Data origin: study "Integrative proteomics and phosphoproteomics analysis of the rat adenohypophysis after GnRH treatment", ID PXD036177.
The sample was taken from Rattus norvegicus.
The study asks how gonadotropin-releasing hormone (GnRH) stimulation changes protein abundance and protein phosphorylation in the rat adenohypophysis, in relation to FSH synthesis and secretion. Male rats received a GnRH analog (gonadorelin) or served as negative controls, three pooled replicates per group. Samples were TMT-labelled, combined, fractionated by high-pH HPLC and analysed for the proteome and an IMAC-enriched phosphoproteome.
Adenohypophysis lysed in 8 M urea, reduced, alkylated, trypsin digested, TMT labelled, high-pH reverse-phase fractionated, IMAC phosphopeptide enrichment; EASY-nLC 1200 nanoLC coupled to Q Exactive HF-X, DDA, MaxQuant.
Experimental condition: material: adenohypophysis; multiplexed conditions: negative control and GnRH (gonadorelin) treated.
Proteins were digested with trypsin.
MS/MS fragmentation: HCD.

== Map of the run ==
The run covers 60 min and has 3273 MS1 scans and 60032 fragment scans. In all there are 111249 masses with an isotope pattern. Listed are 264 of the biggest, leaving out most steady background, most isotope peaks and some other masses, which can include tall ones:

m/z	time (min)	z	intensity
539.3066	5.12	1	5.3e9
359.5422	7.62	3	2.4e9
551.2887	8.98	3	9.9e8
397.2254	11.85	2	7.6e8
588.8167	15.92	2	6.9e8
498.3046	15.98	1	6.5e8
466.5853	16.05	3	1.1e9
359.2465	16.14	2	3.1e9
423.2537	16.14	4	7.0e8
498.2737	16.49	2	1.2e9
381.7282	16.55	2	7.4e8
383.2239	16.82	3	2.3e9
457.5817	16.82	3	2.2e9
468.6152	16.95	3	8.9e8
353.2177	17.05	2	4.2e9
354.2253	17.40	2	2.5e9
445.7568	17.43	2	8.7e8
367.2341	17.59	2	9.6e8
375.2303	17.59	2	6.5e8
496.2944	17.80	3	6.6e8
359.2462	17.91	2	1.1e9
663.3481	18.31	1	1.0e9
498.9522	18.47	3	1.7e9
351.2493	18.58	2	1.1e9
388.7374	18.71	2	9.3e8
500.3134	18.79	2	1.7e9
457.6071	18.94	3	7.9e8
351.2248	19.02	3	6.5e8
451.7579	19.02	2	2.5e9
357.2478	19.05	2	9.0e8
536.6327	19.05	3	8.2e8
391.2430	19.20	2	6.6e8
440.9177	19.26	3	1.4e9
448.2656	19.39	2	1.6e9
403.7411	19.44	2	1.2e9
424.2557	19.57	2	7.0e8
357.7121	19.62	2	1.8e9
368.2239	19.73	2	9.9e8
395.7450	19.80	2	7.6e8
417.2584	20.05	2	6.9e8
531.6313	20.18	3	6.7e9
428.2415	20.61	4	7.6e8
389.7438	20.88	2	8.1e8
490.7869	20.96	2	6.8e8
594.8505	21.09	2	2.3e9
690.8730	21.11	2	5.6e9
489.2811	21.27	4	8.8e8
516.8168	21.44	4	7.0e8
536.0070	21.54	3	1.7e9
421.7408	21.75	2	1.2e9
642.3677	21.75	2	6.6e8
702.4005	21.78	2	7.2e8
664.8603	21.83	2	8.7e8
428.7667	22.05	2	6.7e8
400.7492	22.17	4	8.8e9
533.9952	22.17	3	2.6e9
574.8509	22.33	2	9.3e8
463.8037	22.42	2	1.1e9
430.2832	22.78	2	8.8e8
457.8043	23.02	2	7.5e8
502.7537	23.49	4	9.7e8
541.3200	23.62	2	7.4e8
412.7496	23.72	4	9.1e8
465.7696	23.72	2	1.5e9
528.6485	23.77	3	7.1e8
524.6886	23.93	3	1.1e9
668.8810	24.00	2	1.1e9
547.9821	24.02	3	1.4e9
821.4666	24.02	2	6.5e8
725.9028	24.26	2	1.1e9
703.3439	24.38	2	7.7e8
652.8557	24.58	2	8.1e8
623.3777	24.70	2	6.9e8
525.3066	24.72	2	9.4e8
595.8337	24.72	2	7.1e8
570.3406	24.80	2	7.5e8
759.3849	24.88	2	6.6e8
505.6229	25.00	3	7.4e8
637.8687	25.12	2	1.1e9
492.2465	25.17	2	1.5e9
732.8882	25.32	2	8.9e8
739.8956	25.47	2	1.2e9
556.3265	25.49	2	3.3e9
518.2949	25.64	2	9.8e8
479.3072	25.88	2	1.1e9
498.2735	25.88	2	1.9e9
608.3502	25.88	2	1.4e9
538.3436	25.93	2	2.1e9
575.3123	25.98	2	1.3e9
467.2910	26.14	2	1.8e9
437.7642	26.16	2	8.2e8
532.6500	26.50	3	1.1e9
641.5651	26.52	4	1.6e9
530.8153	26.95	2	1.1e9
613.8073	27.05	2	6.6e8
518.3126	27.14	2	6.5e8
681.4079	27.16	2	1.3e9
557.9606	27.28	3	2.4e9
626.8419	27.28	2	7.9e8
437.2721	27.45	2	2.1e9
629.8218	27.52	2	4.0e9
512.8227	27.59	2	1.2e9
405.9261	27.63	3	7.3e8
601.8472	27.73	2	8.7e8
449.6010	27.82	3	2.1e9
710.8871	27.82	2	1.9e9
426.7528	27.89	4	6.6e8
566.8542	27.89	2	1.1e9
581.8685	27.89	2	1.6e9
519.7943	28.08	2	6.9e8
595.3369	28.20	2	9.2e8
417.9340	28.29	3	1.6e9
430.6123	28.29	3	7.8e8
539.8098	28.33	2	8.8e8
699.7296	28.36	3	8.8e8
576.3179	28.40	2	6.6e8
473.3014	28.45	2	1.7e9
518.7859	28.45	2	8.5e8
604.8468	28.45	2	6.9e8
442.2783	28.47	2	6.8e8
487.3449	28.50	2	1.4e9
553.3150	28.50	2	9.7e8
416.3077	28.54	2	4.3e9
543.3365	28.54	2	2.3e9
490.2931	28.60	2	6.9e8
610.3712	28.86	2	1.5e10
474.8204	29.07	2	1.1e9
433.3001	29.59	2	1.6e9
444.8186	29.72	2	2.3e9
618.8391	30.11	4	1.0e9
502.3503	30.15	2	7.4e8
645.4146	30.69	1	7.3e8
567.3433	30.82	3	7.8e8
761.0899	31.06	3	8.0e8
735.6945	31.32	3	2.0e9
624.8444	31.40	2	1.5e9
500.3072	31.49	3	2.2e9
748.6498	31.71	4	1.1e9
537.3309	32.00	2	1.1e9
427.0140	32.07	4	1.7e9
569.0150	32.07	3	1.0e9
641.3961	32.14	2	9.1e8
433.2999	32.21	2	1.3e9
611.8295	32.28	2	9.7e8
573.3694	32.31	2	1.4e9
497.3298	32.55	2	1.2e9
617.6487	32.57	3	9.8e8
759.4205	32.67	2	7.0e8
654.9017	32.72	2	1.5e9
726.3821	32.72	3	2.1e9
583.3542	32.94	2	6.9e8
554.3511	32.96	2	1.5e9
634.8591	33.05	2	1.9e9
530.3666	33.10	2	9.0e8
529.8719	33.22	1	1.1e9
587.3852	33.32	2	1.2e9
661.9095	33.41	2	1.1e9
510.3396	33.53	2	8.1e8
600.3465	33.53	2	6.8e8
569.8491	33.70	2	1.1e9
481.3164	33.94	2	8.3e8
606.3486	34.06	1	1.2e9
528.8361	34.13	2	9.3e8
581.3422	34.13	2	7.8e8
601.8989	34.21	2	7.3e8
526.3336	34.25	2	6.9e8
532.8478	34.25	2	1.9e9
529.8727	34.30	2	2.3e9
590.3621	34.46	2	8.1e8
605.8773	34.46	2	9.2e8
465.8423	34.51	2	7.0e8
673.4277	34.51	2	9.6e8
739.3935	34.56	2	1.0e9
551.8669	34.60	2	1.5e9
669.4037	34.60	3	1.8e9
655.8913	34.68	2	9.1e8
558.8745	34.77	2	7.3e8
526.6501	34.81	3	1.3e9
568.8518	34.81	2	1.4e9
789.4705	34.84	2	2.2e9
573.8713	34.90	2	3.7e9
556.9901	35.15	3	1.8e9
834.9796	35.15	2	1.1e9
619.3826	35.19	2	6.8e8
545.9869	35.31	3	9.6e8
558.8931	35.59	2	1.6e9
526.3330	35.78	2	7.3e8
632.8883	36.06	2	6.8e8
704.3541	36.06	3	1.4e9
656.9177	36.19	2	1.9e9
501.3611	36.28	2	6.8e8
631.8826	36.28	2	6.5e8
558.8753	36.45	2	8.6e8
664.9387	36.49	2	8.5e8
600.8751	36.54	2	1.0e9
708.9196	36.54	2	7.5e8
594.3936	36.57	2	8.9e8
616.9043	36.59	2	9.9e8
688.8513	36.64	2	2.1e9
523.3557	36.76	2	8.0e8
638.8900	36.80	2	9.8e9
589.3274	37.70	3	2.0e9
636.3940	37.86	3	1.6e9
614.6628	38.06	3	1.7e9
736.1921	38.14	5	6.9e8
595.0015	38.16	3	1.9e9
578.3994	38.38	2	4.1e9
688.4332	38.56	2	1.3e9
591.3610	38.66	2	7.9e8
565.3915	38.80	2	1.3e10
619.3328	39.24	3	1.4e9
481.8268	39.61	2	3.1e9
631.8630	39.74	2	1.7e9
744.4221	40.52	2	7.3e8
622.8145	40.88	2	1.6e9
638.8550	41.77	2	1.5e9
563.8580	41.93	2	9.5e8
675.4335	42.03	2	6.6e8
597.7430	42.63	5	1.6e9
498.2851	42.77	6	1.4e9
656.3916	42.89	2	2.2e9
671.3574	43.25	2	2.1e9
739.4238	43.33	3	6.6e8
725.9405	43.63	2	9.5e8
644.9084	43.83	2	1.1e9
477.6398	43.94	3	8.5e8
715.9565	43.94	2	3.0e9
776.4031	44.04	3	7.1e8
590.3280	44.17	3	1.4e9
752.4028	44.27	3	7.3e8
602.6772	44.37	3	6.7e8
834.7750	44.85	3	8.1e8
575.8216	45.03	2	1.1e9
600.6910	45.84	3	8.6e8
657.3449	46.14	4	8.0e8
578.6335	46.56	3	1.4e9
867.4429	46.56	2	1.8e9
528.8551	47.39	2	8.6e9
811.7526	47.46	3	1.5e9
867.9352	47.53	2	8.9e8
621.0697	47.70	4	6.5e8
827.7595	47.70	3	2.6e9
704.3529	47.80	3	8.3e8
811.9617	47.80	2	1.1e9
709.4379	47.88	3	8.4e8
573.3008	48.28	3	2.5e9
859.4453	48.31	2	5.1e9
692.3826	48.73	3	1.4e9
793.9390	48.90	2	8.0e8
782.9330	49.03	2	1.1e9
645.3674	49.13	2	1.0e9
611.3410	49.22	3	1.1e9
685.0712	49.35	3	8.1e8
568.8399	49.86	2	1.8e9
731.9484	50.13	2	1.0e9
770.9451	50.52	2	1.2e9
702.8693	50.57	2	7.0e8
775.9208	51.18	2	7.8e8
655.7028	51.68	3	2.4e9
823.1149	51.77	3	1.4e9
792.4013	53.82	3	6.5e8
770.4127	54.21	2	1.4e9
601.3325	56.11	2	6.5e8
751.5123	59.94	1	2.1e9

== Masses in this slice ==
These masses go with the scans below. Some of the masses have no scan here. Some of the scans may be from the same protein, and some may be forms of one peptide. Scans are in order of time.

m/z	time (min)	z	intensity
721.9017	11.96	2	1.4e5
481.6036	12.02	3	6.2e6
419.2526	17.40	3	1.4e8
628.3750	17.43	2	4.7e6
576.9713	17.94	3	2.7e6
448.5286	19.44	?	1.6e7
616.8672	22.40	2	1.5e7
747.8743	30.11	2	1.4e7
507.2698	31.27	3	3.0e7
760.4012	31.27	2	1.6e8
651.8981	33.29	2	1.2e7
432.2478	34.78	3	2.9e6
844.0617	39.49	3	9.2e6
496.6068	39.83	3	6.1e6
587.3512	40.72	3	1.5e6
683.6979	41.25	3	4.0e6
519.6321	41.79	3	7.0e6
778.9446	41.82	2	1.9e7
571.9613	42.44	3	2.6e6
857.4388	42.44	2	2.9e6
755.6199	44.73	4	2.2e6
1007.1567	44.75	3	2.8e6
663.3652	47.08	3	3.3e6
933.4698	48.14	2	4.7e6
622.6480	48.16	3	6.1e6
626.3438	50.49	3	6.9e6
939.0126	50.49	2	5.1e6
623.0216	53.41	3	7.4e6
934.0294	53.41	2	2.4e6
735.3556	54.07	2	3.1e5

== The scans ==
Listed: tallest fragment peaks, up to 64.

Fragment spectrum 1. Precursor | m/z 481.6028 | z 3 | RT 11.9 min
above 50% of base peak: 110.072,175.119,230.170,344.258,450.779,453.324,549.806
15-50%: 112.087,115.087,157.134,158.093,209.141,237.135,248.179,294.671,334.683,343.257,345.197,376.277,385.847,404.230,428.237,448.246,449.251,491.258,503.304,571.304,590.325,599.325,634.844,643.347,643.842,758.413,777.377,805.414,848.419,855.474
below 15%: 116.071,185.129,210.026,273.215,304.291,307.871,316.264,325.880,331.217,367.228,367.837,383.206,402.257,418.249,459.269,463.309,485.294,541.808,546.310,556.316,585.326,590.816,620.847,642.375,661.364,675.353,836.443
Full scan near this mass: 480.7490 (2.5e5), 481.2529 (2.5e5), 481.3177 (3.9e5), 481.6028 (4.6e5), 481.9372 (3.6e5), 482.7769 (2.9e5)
Possible identities:
- (tmt)-DSRPPAVSASAR (confident)
Protein: BRCA1-A complex subunit RAP80 (Uimc1, Q5PQK4)
Identified fragments: 112.087 imm(R-NH3); 158.093 y1-NH3; 175.119 y1; 230.170 intact tag; 294.671 b3 2+; 334.683 b4-NH3 2+; 345.197 b1; 383.206 b5-NH3 2+; 404.230 y4; 428.237 y9 2+; 491.258 y5; 549.806 y11 2+; 571.304 b3-NH3; 590.325 y6; 590.816 b10-NH3 2+; 599.325 b10 2+; 634.844 b11 2+; 643.347 y7-H2O; 661.364 y7; 758.413 y8; 836.443 b6-NH3; 855.474 y9

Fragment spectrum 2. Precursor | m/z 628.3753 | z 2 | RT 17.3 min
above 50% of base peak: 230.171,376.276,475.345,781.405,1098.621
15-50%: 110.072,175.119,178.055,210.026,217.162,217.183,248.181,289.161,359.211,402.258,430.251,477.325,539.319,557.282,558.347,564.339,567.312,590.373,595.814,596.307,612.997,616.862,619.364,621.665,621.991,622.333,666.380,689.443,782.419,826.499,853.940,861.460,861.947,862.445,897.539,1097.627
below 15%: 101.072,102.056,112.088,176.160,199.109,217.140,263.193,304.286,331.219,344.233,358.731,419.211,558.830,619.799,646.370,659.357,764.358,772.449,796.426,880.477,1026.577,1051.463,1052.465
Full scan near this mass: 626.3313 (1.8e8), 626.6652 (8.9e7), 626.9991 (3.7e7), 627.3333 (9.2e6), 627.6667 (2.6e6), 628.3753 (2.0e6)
Possible identities:
- (tmt)-EAHVDVK(tmt) (confident)
Protein: Succinate--CoA ligase [ADP-forming] subunit beta, mitochondrial (Sucla2, F1LM47)
Identified fragments: 102.056 imm(E); 110.072 imm(H); 230.171 intact tag; 331.219 a1; 359.211 b1; 376.276 y1; 402.258 a2; 430.251 b2; 475.345 y2; 539.319 a3; 567.312 b3; 590.373 y3; 619.364 precursor-H2O 2+; 666.380 b4; 689.443 y4; 781.405 b5; 826.499 y5; 880.477 b6; 897.539 y6

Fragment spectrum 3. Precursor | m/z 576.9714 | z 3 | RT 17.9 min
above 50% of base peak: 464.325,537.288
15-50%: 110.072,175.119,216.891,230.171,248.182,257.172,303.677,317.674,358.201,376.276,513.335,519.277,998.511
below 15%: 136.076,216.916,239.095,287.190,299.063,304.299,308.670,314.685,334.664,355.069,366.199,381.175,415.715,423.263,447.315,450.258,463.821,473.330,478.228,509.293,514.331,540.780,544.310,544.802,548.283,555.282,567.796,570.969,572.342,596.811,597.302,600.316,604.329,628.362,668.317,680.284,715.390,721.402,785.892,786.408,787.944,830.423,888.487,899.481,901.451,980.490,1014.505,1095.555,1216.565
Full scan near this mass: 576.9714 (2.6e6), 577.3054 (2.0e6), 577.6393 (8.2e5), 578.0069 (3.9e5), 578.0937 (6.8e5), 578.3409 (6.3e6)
Possible identities:
- (tmt)-GYSPPPADSDHK(tmt) (confident)
Protein: Sterol regulatory element-binding protein cleavage-activating protein (Scap, A2RRU4)
Identified fragments: 110.072 imm(H); 136.076 imm(Y); 230.171 intact tag; 257.172 y2 2+; 287.190 b1; 314.685 y3 2+; 358.201 y4 2+; 376.276 y1; 381.175 internal PPAD; 415.715 y5 2+; 450.258 b2; 478.228 internal PPPAD; 509.293 a3; 513.335 y2; 519.277 b3-H2O; 537.288 b3; 548.283 y8 2+; 570.969 precursor-H2O 3+; 596.811 y9 2+; 628.362 y3; 668.317 b11-H2O 2+; 715.390 y4; 830.423 y5; 899.481 b7; 901.451 y6; 980.490 y7-H2O; 998.511 y7; 1014.505 b8; 1095.555 y8; 1216.565 b10

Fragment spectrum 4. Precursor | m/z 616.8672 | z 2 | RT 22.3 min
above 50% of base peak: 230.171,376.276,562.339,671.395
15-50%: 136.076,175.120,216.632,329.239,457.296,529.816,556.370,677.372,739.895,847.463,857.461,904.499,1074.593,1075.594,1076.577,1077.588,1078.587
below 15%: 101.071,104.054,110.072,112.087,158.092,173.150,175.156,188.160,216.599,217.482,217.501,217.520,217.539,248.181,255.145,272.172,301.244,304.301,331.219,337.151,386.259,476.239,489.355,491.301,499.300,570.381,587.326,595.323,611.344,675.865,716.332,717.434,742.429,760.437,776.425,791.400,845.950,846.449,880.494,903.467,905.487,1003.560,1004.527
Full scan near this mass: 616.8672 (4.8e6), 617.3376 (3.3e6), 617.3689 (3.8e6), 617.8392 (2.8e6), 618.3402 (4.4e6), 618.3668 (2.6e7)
Possible identities:
- (tmt)-VGAVN(deam)ADK(tmt) (confident)
Protein: Protein disulfide-isomerase A6 (Pdia6, Q63081)
Identified fragments: 230.171 intact tag; 301.244 a1; 329.239 b1; 376.276 y1; 386.259 b2; 457.296 b3; 491.301 y2; 556.370 b4; 562.339 y3; 671.395 b5; 677.372 y4; 742.429 b6; 776.425 y5; 847.463 y6; 857.461 b7; 904.499 y7

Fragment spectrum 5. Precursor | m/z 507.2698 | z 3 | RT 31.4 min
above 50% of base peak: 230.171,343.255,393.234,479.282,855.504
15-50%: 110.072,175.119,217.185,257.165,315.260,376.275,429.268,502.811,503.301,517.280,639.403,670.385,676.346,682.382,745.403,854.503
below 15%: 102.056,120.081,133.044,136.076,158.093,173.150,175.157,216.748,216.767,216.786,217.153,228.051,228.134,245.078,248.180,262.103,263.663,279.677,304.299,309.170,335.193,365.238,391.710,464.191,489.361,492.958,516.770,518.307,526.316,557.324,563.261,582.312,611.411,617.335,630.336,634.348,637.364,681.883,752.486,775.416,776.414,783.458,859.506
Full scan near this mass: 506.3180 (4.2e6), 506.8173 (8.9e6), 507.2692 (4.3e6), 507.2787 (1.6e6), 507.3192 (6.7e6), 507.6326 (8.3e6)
Possible identities:
- (tmt)-IC(cam)NQVLVC(cam)ER (probable)
Protein: Succinate--CoA ligase [ADP-forming] subunit beta, mitochondrial (Sucla2, F1LM47)
Identified fragments: 102.056 imm(E); 133.044 imm(C(cam)); 158.093 y1-NH3; 175.119 y1; 230.171 intact tag; 315.260 a1; 343.255 b1; 464.191 y3; 563.261 y4; 676.346 y5; 775.416 y6

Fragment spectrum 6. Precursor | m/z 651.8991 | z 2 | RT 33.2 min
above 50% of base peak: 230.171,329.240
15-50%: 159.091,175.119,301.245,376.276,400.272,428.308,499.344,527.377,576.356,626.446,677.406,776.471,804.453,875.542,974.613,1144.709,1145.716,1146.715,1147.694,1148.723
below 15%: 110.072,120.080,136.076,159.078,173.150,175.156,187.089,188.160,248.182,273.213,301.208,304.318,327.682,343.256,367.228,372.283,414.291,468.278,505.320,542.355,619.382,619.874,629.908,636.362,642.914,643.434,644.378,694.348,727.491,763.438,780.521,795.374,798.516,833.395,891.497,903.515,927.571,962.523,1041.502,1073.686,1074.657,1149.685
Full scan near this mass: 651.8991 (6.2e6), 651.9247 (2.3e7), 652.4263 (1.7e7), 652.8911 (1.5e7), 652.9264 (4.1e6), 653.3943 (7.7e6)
Possible identities:
- (tmt)-AVVPAMEK(tmt) (confident)
Protein: Dehydrogenase/reductase SDR family member 4 (Dhrs4, Q8VID1)
Identified fragments: 230.171 intact tag; 273.213 a1; 301.208 b1; 372.283 a2; 376.276 y1; 400.272 b2; 499.344 b3; 505.320 y2; 636.362 y3; 804.453 y5; 903.515 y6
Probable co-eluting peptide: (tmt)-VVVVTAEK(tmt) (2+, m/z 651.92): 428.308 b2; 527.377 b3; 576.356 y3; 626.446 b4; 677.406 y4; 727.491 b5; 776.471 y5; 875.542 y6; 927.571 b7; 974.613 y7

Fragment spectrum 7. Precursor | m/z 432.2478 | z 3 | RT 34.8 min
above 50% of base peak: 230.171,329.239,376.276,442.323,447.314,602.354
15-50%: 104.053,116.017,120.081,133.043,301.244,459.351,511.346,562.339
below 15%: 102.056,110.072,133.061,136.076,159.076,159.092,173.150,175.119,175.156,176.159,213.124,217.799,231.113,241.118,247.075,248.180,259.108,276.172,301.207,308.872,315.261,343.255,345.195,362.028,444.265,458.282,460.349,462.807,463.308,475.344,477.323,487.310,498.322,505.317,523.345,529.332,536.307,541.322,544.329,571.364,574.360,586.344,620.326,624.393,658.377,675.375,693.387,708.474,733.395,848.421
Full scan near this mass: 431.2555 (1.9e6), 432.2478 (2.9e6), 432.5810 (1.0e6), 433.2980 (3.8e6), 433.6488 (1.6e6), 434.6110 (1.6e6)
Possible identities:
- (tmt)-VLC(cam)MDAK(tmt) (confident)
Protein: Succinate--CoA ligase [ADP-forming] subunit beta, mitochondrial (Sucla2, F1LM47)
Identified fragments: 104.053 imm(M); 133.043 imm(C(cam)); 230.171 intact tag; 247.075 internal MD; 301.244 a1; 329.239 b1; 376.276 y1; 442.323 b2; 447.314 y2; 544.329 y3-H2O; 562.339 y3; 574.360 a3; 602.354 b3; 675.375 y4-H2O; 693.387 y4; 733.395 b4; 848.421 b5

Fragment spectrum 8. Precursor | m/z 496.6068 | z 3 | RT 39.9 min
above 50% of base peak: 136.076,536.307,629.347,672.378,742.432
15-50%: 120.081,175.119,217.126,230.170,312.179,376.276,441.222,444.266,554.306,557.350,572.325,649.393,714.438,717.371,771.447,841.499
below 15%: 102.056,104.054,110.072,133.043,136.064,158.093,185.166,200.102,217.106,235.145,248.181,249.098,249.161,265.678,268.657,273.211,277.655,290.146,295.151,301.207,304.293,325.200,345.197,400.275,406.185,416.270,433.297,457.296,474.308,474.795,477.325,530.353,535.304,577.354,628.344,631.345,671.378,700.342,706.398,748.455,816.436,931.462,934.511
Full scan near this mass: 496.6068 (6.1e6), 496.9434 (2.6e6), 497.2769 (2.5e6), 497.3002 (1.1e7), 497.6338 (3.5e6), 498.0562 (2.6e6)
Possible identities:
- (tmt)-DVLDVYIEHR (confident)
Protein: DNA replication licensing factor MCM7 (Mcm7, A6KSS8)
Identified fragments: 102.056 imm(E); 110.072 imm(H); 136.076 imm(Y); 158.093 y1-NH3; 175.119 y1; 230.170 intact tag; 277.655 y4 2+; 295.151 y2-NH3; 312.179 y2; 345.197 b1; 416.270 a2; 441.222 y3; 444.266 b2; 554.306 y4; 557.350 b3; 672.378 b4; 700.342 y5-NH3; 717.371 y5; 771.447 b5; 816.436 y6; 931.462 y7; 934.511 b6
Probable co-eluting peptide: (tmt)-AVGDGIVLC(cam)K(tmt) (3+, m/z 497.30): 376.276 y1; 400.275 b2; 457.296 b3; 536.307 y2; 572.325 b4; 629.347 b5; 649.393 y3; 742.432 b6; 748.455 y4; 841.499 b7

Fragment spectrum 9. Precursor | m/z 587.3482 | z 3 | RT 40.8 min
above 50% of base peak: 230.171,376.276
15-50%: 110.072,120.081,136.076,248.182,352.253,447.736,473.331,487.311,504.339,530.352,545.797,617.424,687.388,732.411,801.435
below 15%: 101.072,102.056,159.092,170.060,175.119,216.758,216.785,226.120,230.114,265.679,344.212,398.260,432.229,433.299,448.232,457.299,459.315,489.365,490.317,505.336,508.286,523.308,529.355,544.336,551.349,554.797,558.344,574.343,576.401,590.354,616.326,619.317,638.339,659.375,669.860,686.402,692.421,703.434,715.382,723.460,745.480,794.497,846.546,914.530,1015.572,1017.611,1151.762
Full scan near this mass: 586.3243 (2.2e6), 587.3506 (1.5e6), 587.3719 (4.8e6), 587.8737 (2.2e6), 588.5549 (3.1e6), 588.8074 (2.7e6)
Possible identities:
- (tmt)-ASVAQDITQLQK(tmt) (confident)
Protein: Dual specificity protein phosphatase (Dusp3, A0ABK0LDS2)
Identified fragments: 101.072 imm(Q); 230.171 intact tag; 376.276 y1; 459.315 a3; 487.311 b3; 504.339 y2; 530.352 a4; 558.344 b4; 617.424 y3; 686.402 b5; 745.480 y4; 801.435 b6; 846.546 y5; 914.530 b7; 1015.572 b8

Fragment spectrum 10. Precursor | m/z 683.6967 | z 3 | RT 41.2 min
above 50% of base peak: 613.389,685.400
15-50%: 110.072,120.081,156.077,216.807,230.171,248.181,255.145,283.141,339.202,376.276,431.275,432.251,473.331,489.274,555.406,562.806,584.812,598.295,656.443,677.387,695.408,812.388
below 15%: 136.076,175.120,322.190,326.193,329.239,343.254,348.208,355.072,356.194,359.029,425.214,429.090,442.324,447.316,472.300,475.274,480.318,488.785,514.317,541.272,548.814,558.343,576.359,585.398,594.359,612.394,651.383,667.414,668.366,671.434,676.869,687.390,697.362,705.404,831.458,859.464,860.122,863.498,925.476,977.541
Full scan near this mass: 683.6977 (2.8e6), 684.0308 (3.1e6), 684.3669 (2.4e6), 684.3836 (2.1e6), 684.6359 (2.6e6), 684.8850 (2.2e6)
Possible identities:
- (tmt)-LHGGTPANFLDVGGGATVH (confident)
Protein: Succinate--CoA ligase [ADP-forming] subunit beta, mitochondrial (Sucla2, F1LM47)
Identified fragments: 110.072 imm(H); 120.081 imm(F); 156.077 y1; 230.171 intact tag; 255.145 y2; 283.141 internal PAN; 339.202 b5-H2O 2+; 343.254 b1; 348.208 b5 2+; 356.194 y3; 432.251 b7 2+; 480.318 b2; 489.274 b8 2+; 541.272 y6; 562.806 b9 2+; 594.359 b4; 598.295 y7; 667.414 a5; 676.869 b11 2+; 677.387 b5-H2O; 695.408 b5; 697.362 y8; 812.388 y9; 863.498 b7; 925.476 y10; 977.541 b8

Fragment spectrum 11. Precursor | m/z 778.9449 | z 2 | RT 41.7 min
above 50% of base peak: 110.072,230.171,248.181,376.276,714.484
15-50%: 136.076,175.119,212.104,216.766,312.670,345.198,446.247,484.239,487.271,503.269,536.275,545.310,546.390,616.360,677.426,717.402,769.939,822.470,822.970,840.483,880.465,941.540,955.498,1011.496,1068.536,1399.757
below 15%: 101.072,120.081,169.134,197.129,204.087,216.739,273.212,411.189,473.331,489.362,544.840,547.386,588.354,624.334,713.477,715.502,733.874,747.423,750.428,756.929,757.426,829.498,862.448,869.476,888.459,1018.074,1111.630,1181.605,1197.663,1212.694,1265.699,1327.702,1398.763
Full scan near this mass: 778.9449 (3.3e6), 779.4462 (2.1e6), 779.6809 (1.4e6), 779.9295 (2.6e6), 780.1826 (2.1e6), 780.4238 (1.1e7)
Possible identities:
- (tmt)-DTGITYMGIK(tmt) (confident)
Protein: Dual specificity protein phosphatase (Dusp3, A0ABK0LDS2)
Identified fragments: 136.076 imm(Y); 230.171 intact tag; 345.198 b1; 376.276 y1; 446.247 b2; 489.362 y2; 503.269 b3; 546.390 y3; 588.354 a4; 616.360 b4; 677.426 y4; 717.402 b5; 769.939 precursor-H2O 2+; 840.483 y5; 862.448 b6-H2O; 880.465 b6; 941.540 y6; 1011.496 b7; 1068.536 b8; 1111.630 y8; 1181.605 b9; 1212.694 y9

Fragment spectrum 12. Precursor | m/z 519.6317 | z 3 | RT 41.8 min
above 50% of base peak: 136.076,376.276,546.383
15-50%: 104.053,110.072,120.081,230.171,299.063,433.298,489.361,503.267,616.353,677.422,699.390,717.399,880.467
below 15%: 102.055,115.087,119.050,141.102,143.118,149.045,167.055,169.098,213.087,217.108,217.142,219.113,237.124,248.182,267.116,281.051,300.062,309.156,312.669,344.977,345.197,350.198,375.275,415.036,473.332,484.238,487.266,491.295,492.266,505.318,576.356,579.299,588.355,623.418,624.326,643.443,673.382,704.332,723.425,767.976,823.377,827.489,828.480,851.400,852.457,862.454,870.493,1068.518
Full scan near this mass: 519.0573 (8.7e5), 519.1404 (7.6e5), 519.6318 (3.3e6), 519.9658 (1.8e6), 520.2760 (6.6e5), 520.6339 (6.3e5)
Same neutral mass as scan 11, at another charge and at about the same time. The peaks in common include scan 11's b4, b5, b6, b8, y1, y2, y3 and y4.
Possible identities:
- (tmt)-DTGITYMGIK(tmt) (confident)
Protein: Dual specificity protein phosphatase (Dusp3, A0ABK0LDS2)
Identified fragments: 104.053 imm(M); 136.076 imm(Y); 230.171 intact tag; 345.197 b1; 376.276 y1; 489.361 y2; 503.267 b3; 546.383 y3; 588.355 a4; 616.353 b4; 677.422 y4; 699.390 b5-H2O; 717.399 b5; 862.454 b6-H2O; 880.467 b6; 1068.518 b8

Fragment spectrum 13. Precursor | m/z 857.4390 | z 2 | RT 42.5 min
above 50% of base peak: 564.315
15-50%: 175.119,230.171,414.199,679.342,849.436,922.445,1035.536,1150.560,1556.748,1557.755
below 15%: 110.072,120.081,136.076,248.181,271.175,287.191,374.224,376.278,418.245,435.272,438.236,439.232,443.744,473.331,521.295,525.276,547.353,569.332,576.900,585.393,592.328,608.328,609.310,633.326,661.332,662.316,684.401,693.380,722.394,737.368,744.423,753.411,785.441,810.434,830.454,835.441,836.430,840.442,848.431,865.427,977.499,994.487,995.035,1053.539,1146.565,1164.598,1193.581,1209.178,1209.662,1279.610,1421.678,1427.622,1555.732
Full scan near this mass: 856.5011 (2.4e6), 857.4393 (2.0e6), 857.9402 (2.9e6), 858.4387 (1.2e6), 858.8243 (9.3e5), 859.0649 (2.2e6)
Possible identities:
- (tmt)-GSFSEQGIN(deam)EFLR (confident)
Protein: Protein disulfide-isomerase A6 (Pdia6, Q63081)
Identified fragments: 120.081 imm(F); 175.119 y1; 230.171 intact tag; 271.175 y2-NH3; 287.191 b1; 374.224 b2; 414.199 internal QGIN(deam); 418.245 y3-NH3; 435.272 y3; 521.295 b3; 564.315 y4; 608.328 b4; 661.332 y5-H2O; 662.316 y5-NH3; 679.342 y5; 737.368 b5; 848.431 precursor-H2O 2+; 865.427 b6; 922.445 b7; 977.499 y8; 1035.536 b8; 1150.560 b9; 1193.581 y10; 1279.610 b10

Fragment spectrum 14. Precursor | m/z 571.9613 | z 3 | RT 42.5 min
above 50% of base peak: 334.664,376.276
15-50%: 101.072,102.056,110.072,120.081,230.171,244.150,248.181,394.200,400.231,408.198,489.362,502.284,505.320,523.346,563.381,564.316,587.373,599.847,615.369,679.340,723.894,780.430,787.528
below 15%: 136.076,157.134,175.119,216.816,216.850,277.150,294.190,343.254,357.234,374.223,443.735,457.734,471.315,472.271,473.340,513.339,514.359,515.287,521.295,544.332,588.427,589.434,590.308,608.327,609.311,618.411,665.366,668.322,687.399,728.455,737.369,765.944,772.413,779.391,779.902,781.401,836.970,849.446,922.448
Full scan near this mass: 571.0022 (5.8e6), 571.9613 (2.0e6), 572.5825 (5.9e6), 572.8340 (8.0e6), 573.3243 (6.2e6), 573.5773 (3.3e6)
The same neutral mass as scan 13, at another charge and at about the same time. Recurring here: scan 13's b2, b3, b4, b5, b7, y1, y4 and y5.
Possible identities:
- (tmt)-GSFSEQGIN(deam)EFLR (confident)
Protein: Protein disulfide-isomerase A6 (Pdia6, Q63081)
Identified fragments: 101.072 imm(Q); 102.056 imm(E); 120.081 imm(F); 175.119 y1; 230.171 intact tag; 374.223 b2; 521.295 b3; 564.316 y4; 590.308 b4-H2O; 608.327 b4; 679.340 y5; 737.369 b5; 849.446 y7; 922.448 b7

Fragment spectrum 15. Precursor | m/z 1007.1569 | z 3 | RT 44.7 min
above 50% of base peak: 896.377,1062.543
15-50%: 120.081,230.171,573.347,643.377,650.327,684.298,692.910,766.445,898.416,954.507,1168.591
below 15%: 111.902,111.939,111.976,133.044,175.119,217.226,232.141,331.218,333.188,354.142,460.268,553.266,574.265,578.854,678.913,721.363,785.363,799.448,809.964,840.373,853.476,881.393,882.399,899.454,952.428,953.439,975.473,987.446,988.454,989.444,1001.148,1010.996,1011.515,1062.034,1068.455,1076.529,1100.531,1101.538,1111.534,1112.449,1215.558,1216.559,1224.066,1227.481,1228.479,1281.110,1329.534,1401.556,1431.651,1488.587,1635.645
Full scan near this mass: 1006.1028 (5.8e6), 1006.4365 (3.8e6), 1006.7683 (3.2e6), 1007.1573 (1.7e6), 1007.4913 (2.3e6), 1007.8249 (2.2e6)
Possible identities:
- (tmt)-TELPEK(tmt)EVFSSSDTDPDMAFC(cam)R (confident)
Protein: Multifunctional procollagen lysine hydroxylase and glycosyltransferase LH3 (Plod3, Q5U367)
Identified fragments: 120.081 imm(F); 133.044 imm(C(cam)); 175.119 y1; 230.171 intact tag; 331.218 b1; 460.268 b2; 573.347 b3; 578.854 b6 2+; 643.377 b7 2+; 684.298 y5; 692.910 b8 2+; 766.445 b9 2+; 799.448 b5; 809.964 b10 2+; 853.476 b11 2+; 896.377 y7; 954.507 b13 2+; 1001.148 precursor-H2O 3+; 1062.543 b15 2+; 1112.449 y9; 1168.591 b17 2+; 1215.558 y19-NH3 2+; 1224.066 y19 2+; 1227.481 y10; 1228.479 y10 M+1; 1401.556 y12; 1488.587 y13; 1635.645 y14

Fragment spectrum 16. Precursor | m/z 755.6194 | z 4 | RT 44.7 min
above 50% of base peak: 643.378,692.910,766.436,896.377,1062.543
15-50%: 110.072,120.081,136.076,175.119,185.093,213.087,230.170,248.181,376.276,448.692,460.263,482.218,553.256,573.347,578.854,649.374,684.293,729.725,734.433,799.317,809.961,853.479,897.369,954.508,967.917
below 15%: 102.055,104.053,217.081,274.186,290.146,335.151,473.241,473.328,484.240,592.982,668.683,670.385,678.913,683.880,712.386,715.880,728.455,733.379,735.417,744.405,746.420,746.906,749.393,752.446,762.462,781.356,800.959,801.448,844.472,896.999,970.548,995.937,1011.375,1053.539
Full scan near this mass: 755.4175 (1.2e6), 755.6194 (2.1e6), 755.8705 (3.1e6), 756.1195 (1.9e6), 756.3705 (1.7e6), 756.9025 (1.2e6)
Same neutral mass as scan 15, at another charge and at about the same time. Shared peaks include that scan's b9 2+, b10 2+, b11 2+, b13 2+, b15 2+, y1, y5 and y7.
Possible identities:
- (tmt)-TELPEK(tmt)EVFSSSDTDPDMAFC(cam)R (confident)
Protein: Multifunctional procollagen lysine hydroxylase and glycosyltransferase LH3 (Plod3, Q5U367)
Identified fragments: 102.055 imm(E); 104.053 imm(M); 120.081 imm(F); 175.119 y1; 185.093 internal DP-CO; 213.087 internal DP; 217.081 internal DT; 230.170 intact tag; 335.151 y2; 448.692 y7 2+; 460.263 b2; 482.218 y3; 553.256 y4; 573.347 b3; 578.854 b6 2+; 643.378 b7 2+; 684.293 y5; 692.910 b8 2+; 766.436 b9 2+; 799.317 y6; 800.959 b10-H2O 2+; 801.448 b10-NH3 2+; 809.961 b10 2+; 844.472 b11-H2O 2+; 853.479 b11 2+; 896.377 y7; 896.999 b12 2+; 954.508 b13 2+; 1053.539 b15-H2O 2+; 1062.543 b15 2+

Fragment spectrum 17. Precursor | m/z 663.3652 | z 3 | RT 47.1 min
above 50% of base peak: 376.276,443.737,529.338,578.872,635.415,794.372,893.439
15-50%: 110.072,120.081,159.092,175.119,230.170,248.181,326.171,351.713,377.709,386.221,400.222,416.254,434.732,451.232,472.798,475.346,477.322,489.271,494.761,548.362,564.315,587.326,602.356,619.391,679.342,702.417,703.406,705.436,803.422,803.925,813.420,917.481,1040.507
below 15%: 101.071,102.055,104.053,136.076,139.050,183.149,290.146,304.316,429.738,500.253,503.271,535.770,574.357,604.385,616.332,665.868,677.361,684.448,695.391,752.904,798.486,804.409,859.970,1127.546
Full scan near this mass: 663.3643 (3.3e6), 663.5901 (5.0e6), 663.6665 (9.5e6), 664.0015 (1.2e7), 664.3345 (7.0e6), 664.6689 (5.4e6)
Possible identities:
- (tmt)-N(deam)LEPEWAAAATEVK(tmt) (probable)
Protein: Protein disulfide-isomerase A6 (Pdia6, Q63081)
Identified fragments: 102.055 imm(E); 159.092 imm(W); 230.170 intact tag; 376.276 y1; 475.346 y2; 587.326 b3; 604.385 y3; 705.436 y4; 813.420 b5

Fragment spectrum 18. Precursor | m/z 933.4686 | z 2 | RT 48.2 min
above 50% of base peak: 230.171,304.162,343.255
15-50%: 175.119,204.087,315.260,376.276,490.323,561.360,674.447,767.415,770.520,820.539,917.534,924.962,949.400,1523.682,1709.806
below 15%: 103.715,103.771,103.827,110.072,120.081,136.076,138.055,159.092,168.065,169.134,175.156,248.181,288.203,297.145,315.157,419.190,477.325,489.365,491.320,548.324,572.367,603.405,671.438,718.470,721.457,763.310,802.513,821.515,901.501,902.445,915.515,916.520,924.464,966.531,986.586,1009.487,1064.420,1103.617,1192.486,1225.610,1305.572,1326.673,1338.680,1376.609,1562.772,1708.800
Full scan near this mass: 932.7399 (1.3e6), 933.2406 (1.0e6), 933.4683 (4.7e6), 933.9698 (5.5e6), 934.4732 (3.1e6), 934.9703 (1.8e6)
Possible identities:
- (tmt)-IFALQDWSQEDER (confident)
Protein: Succinate--CoA ligase [ADP-forming] subunit beta, mitochondrial (Sucla2, F1LM47)
Identified fragments: 120.081 imm(F); 159.092 imm(W); 175.119 y1; 230.171 intact tag; 304.162 y2; 315.260 a1; 343.255 b1; 419.190 y3; 490.323 b2; 561.360 b3; 674.447 b4; 802.513 b5; 917.534 b6; 924.464 precursor-H2O 2+; 924.962 precursor-NH3 2+; 949.400 y7; 1064.420 y8; 1103.617 b7; 1192.486 y9; 1305.572 y10; 1376.609 y11; 1523.682 y12; 1562.772 b11

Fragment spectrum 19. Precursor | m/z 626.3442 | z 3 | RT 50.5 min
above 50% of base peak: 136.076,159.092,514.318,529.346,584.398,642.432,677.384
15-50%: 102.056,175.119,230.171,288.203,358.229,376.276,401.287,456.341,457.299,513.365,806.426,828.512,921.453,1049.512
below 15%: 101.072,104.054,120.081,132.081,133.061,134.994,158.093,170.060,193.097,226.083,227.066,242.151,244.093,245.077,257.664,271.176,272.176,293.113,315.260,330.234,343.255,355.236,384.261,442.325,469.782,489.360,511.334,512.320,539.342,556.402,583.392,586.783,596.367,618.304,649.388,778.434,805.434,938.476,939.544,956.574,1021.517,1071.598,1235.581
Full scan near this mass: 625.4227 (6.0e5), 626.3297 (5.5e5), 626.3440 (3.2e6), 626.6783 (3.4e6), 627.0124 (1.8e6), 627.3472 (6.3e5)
Possible identities:
- (tmt)-QVGYEDQWLQLLR (confident)
Protein: Multifunctional procollagen lysine hydroxylase and glycosyltransferase LH3 (Plod3, Q5U367)
Identified fragments: 101.072 imm(Q); 102.056 imm(E); 136.076 imm(Y); 158.093 y1-NH3; 159.092 imm(W); 175.119 y1; 227.066 internal ED-H2O; 230.171 intact tag; 242.151 internal LQ; 244.093 internal DQ; 245.077 internal ED; 271.176 y2-NH3; 288.203 y2; 293.113 internal YE; 330.234 a1; 355.236 internal LQL; 358.229 b1; 384.261 y3-NH3; 401.287 y3; 457.299 b2; 511.334 y4-H2O; 512.320 y4-NH3; 514.318 b3; 529.346 y4; 642.432 y5; 649.388 a4; 677.384 b4; 778.434 a5; 806.426 b5; 828.512 y6; 921.453 b6; 939.544 y7-NH3; 956.574 y7; 1021.517 a7; 1049.512 b7; 1071.598 y8; 1235.581 b8

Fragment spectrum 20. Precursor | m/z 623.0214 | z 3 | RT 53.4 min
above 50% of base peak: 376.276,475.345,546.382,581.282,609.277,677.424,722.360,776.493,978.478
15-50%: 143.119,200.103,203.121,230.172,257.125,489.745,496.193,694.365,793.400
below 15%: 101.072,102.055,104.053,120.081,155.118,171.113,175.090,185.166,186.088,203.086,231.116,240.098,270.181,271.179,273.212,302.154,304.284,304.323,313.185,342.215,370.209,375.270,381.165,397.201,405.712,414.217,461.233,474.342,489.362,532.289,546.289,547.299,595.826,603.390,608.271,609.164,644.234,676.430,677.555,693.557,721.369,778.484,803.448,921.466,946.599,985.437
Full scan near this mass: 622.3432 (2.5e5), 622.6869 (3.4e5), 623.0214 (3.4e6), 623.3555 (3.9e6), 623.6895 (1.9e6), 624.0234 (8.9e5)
Possible identities:
- (tmt)-C(triox)DIIAQGIVMAVK(tmt) (probable)
Protein: Succinate--CoA ligase [ADP-forming] subunit beta, mitochondrial (Sucla2, F1LM47)
Identified fragments: 101.072 imm(Q); 104.053 imm(M); 143.119 internal GI-CO; 171.113 internal GI; 175.090 internal MA-CO; 186.088 internal QG; 200.103 internal AQ; 203.086 internal MA; 203.121 internal VM-CO; 230.172 intact tag; 231.116 internal VM; 257.125 internal AQG; 270.181 internal GIV; 302.154 internal VMA; 313.185 internal IAQ; 370.209 internal IAQG; 376.276 y1; 381.165 b1; 475.345 y2; 496.193 b2; 546.382 y3; 581.282 a3; 609.277 b3; 677.424 y4; 694.365 a4; 722.360 b4; 776.493 y5; 793.400 b5; 921.466 b6; 946.599 y7; 978.478 b7

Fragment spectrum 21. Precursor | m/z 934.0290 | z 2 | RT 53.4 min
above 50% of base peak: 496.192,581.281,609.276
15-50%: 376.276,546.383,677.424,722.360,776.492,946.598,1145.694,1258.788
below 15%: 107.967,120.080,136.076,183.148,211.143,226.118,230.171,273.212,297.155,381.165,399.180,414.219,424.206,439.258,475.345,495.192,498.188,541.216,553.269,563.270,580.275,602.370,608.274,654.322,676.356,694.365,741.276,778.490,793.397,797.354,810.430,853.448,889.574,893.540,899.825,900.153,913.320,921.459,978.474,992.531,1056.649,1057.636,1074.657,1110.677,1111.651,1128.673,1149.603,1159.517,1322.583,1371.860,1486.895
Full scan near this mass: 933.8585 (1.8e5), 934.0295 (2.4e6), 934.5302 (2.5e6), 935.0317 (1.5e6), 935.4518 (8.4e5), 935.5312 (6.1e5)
The same neutral mass as scan 20, at another charge and at about the same time. Shared peaks include that scan's b6, b7, y1, y2, y3, y4, y5 and y7.
Possible identities:
- (tmt)-C(triox)DIIAQGIVMAVK(tmt) (probable)
Protein: Succinate--CoA ligase [ADP-forming] subunit beta, mitochondrial (Sucla2, F1LM47)
Identified fragments: 230.171 intact tag; 376.276 y1; 381.165 b1; 475.345 y2; 496.192 b2; 546.383 y3; 581.281 a3; 609.276 b3; 677.424 y4; 694.365 a4; 722.360 b4; 776.492 y5; 793.397 b5; 889.574 y6; 921.459 b6; 946.598 y7; 978.474 b7; 1057.636 y8-NH3; 1074.657 y8; 1128.673 y9-NH3; 1145.694 y9; 1258.788 y10; 1371.860 y11; 1486.895 y12

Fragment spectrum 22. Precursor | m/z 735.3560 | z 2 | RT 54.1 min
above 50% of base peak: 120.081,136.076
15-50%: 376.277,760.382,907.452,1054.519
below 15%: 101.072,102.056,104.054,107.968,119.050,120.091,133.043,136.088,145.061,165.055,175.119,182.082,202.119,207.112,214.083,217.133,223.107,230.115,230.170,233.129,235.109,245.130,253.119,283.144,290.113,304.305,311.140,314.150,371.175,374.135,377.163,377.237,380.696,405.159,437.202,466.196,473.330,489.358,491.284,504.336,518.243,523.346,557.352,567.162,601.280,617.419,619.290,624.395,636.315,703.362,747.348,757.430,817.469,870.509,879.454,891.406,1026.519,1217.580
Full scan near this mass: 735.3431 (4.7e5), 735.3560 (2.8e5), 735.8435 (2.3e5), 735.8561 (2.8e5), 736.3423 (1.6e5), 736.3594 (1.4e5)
Possible identities:
- (tmt)-FNPDGFFYAY (confident)
Protein: Vacuolar fusion protein MON1 homolog (Mon1b, A0A8I6G3S1)
Identified fragments: 120.081 imm(F); 136.076 imm(Y); 182.082 y1; 230.170 intact tag; 235.109 y2-H2O; 253.119 y2; 283.144 internal FY-CO; 311.140 internal FY; 377.237 b1; 491.284 b2; 703.362 b4; 760.382 b5; 879.454 a6; 907.452 b6; 1054.519 b7; 1217.580 b8

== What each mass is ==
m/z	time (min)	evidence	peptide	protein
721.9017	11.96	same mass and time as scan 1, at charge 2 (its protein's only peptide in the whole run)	(tmt)-DSRPPAVSASAR	Uimc1 (rests on one peptide)
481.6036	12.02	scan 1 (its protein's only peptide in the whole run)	(tmt)-DSRPPAVSASAR	Uimc1 (rests on one peptide)
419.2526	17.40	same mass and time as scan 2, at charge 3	(tmt)-EAHVDVK(tmt)	Sucla2
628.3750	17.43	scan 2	(tmt)-EAHVDVK(tmt)	Sucla2
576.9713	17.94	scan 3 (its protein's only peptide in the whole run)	(tmt)-GYSPPPADSDHK(tmt)	Scap (rests on one peptide)
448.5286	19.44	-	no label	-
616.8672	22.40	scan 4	(tmt)-VGAVN(deam)ADK(tmt)	Pdia6
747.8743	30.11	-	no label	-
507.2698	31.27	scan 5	(tmt)-IC(cam)NQVLVC(cam)ER	Sucla2
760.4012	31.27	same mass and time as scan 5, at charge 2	(tmt)-IC(cam)NQVLVC(cam)ER	Sucla2
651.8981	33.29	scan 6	(tmt)-AVVPAMEK(tmt)	Dhrs4
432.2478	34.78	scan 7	(tmt)-VLC(cam)MDAK(tmt)	Sucla2
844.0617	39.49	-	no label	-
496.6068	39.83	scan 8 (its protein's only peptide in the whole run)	(tmt)-DVLDVYIEHR	Mcm7 (rests on one peptide)
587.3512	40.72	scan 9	(tmt)-ASVAQDITQLQK(tmt)	Dusp3
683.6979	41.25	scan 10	(tmt)-LHGGTPANFLDVGGGATVH	Sucla2
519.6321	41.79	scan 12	(tmt)-DTGITYMGIK(tmt)	Dusp3
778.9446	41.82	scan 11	(tmt)-DTGITYMGIK(tmt)	Dusp3
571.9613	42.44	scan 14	(tmt)-GSFSEQGIN(deam)EFLR	Pdia6
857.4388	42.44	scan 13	(tmt)-GSFSEQGIN(deam)EFLR	Pdia6
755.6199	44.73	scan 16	(tmt)-TELPEK(tmt)EVFSSSDTDPDMAFC(cam)R	Plod3
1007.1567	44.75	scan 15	(tmt)-TELPEK(tmt)EVFSSSDTDPDMAFC(cam)R	Plod3
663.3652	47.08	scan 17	(tmt)-N(deam)LEPEWAAAATEVK(tmt)	Pdia6
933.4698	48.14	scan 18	(tmt)-IFALQDWSQEDER	Sucla2
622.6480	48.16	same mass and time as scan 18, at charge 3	(tmt)-IFALQDWSQEDER	Sucla2
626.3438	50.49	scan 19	(tmt)-QVGYEDQWLQLLR	Plod3
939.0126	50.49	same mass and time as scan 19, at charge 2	(tmt)-QVGYEDQWLQLLR	Plod3
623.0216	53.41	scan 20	(tmt)-C(triox)DIIAQGIVMAVK(tmt)	Sucla2
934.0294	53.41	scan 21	(tmt)-C(triox)DIIAQGIVMAVK(tmt)	Sucla2
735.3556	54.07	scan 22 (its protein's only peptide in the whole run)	(tmt)-FNPDGFFYAY	Mon1b (rests on one peptide)

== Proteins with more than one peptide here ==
- Scans 2, 5, 7, 10, 18, 20 and 21: 6 peptides of Succinate--CoA ligase [ADP-forming] subunit beta, mitochondrial (Sucla2, F1LM47). These scans cover residues 136-145, 253-259, 273-285, 322-340, 369-381 and 437-443 of its 448 residues.
- Scans 4, 13, 14 and 17: 3 peptides of Protein disulfide-isomerase A6 (Pdia6, Q63081). These scans cover residues 78-85, 195-208 and 374-386 of its 440 residues.
- Scans 9, 11 and 12: 2 peptides of Dual specificity protein phosphatase (Dusp3, A0ABK0LDS2). These scans cover residues 68-79 and 106-115 of its 212 residues.
- Scans 15, 16 and 19: 2 peptides of Multifunctional procollagen lysine hydroxylase and glycosyltransferase LH3 (Plod3, Q5U367). These scans cover residues 477-498 and 619-631 of its 741 residues.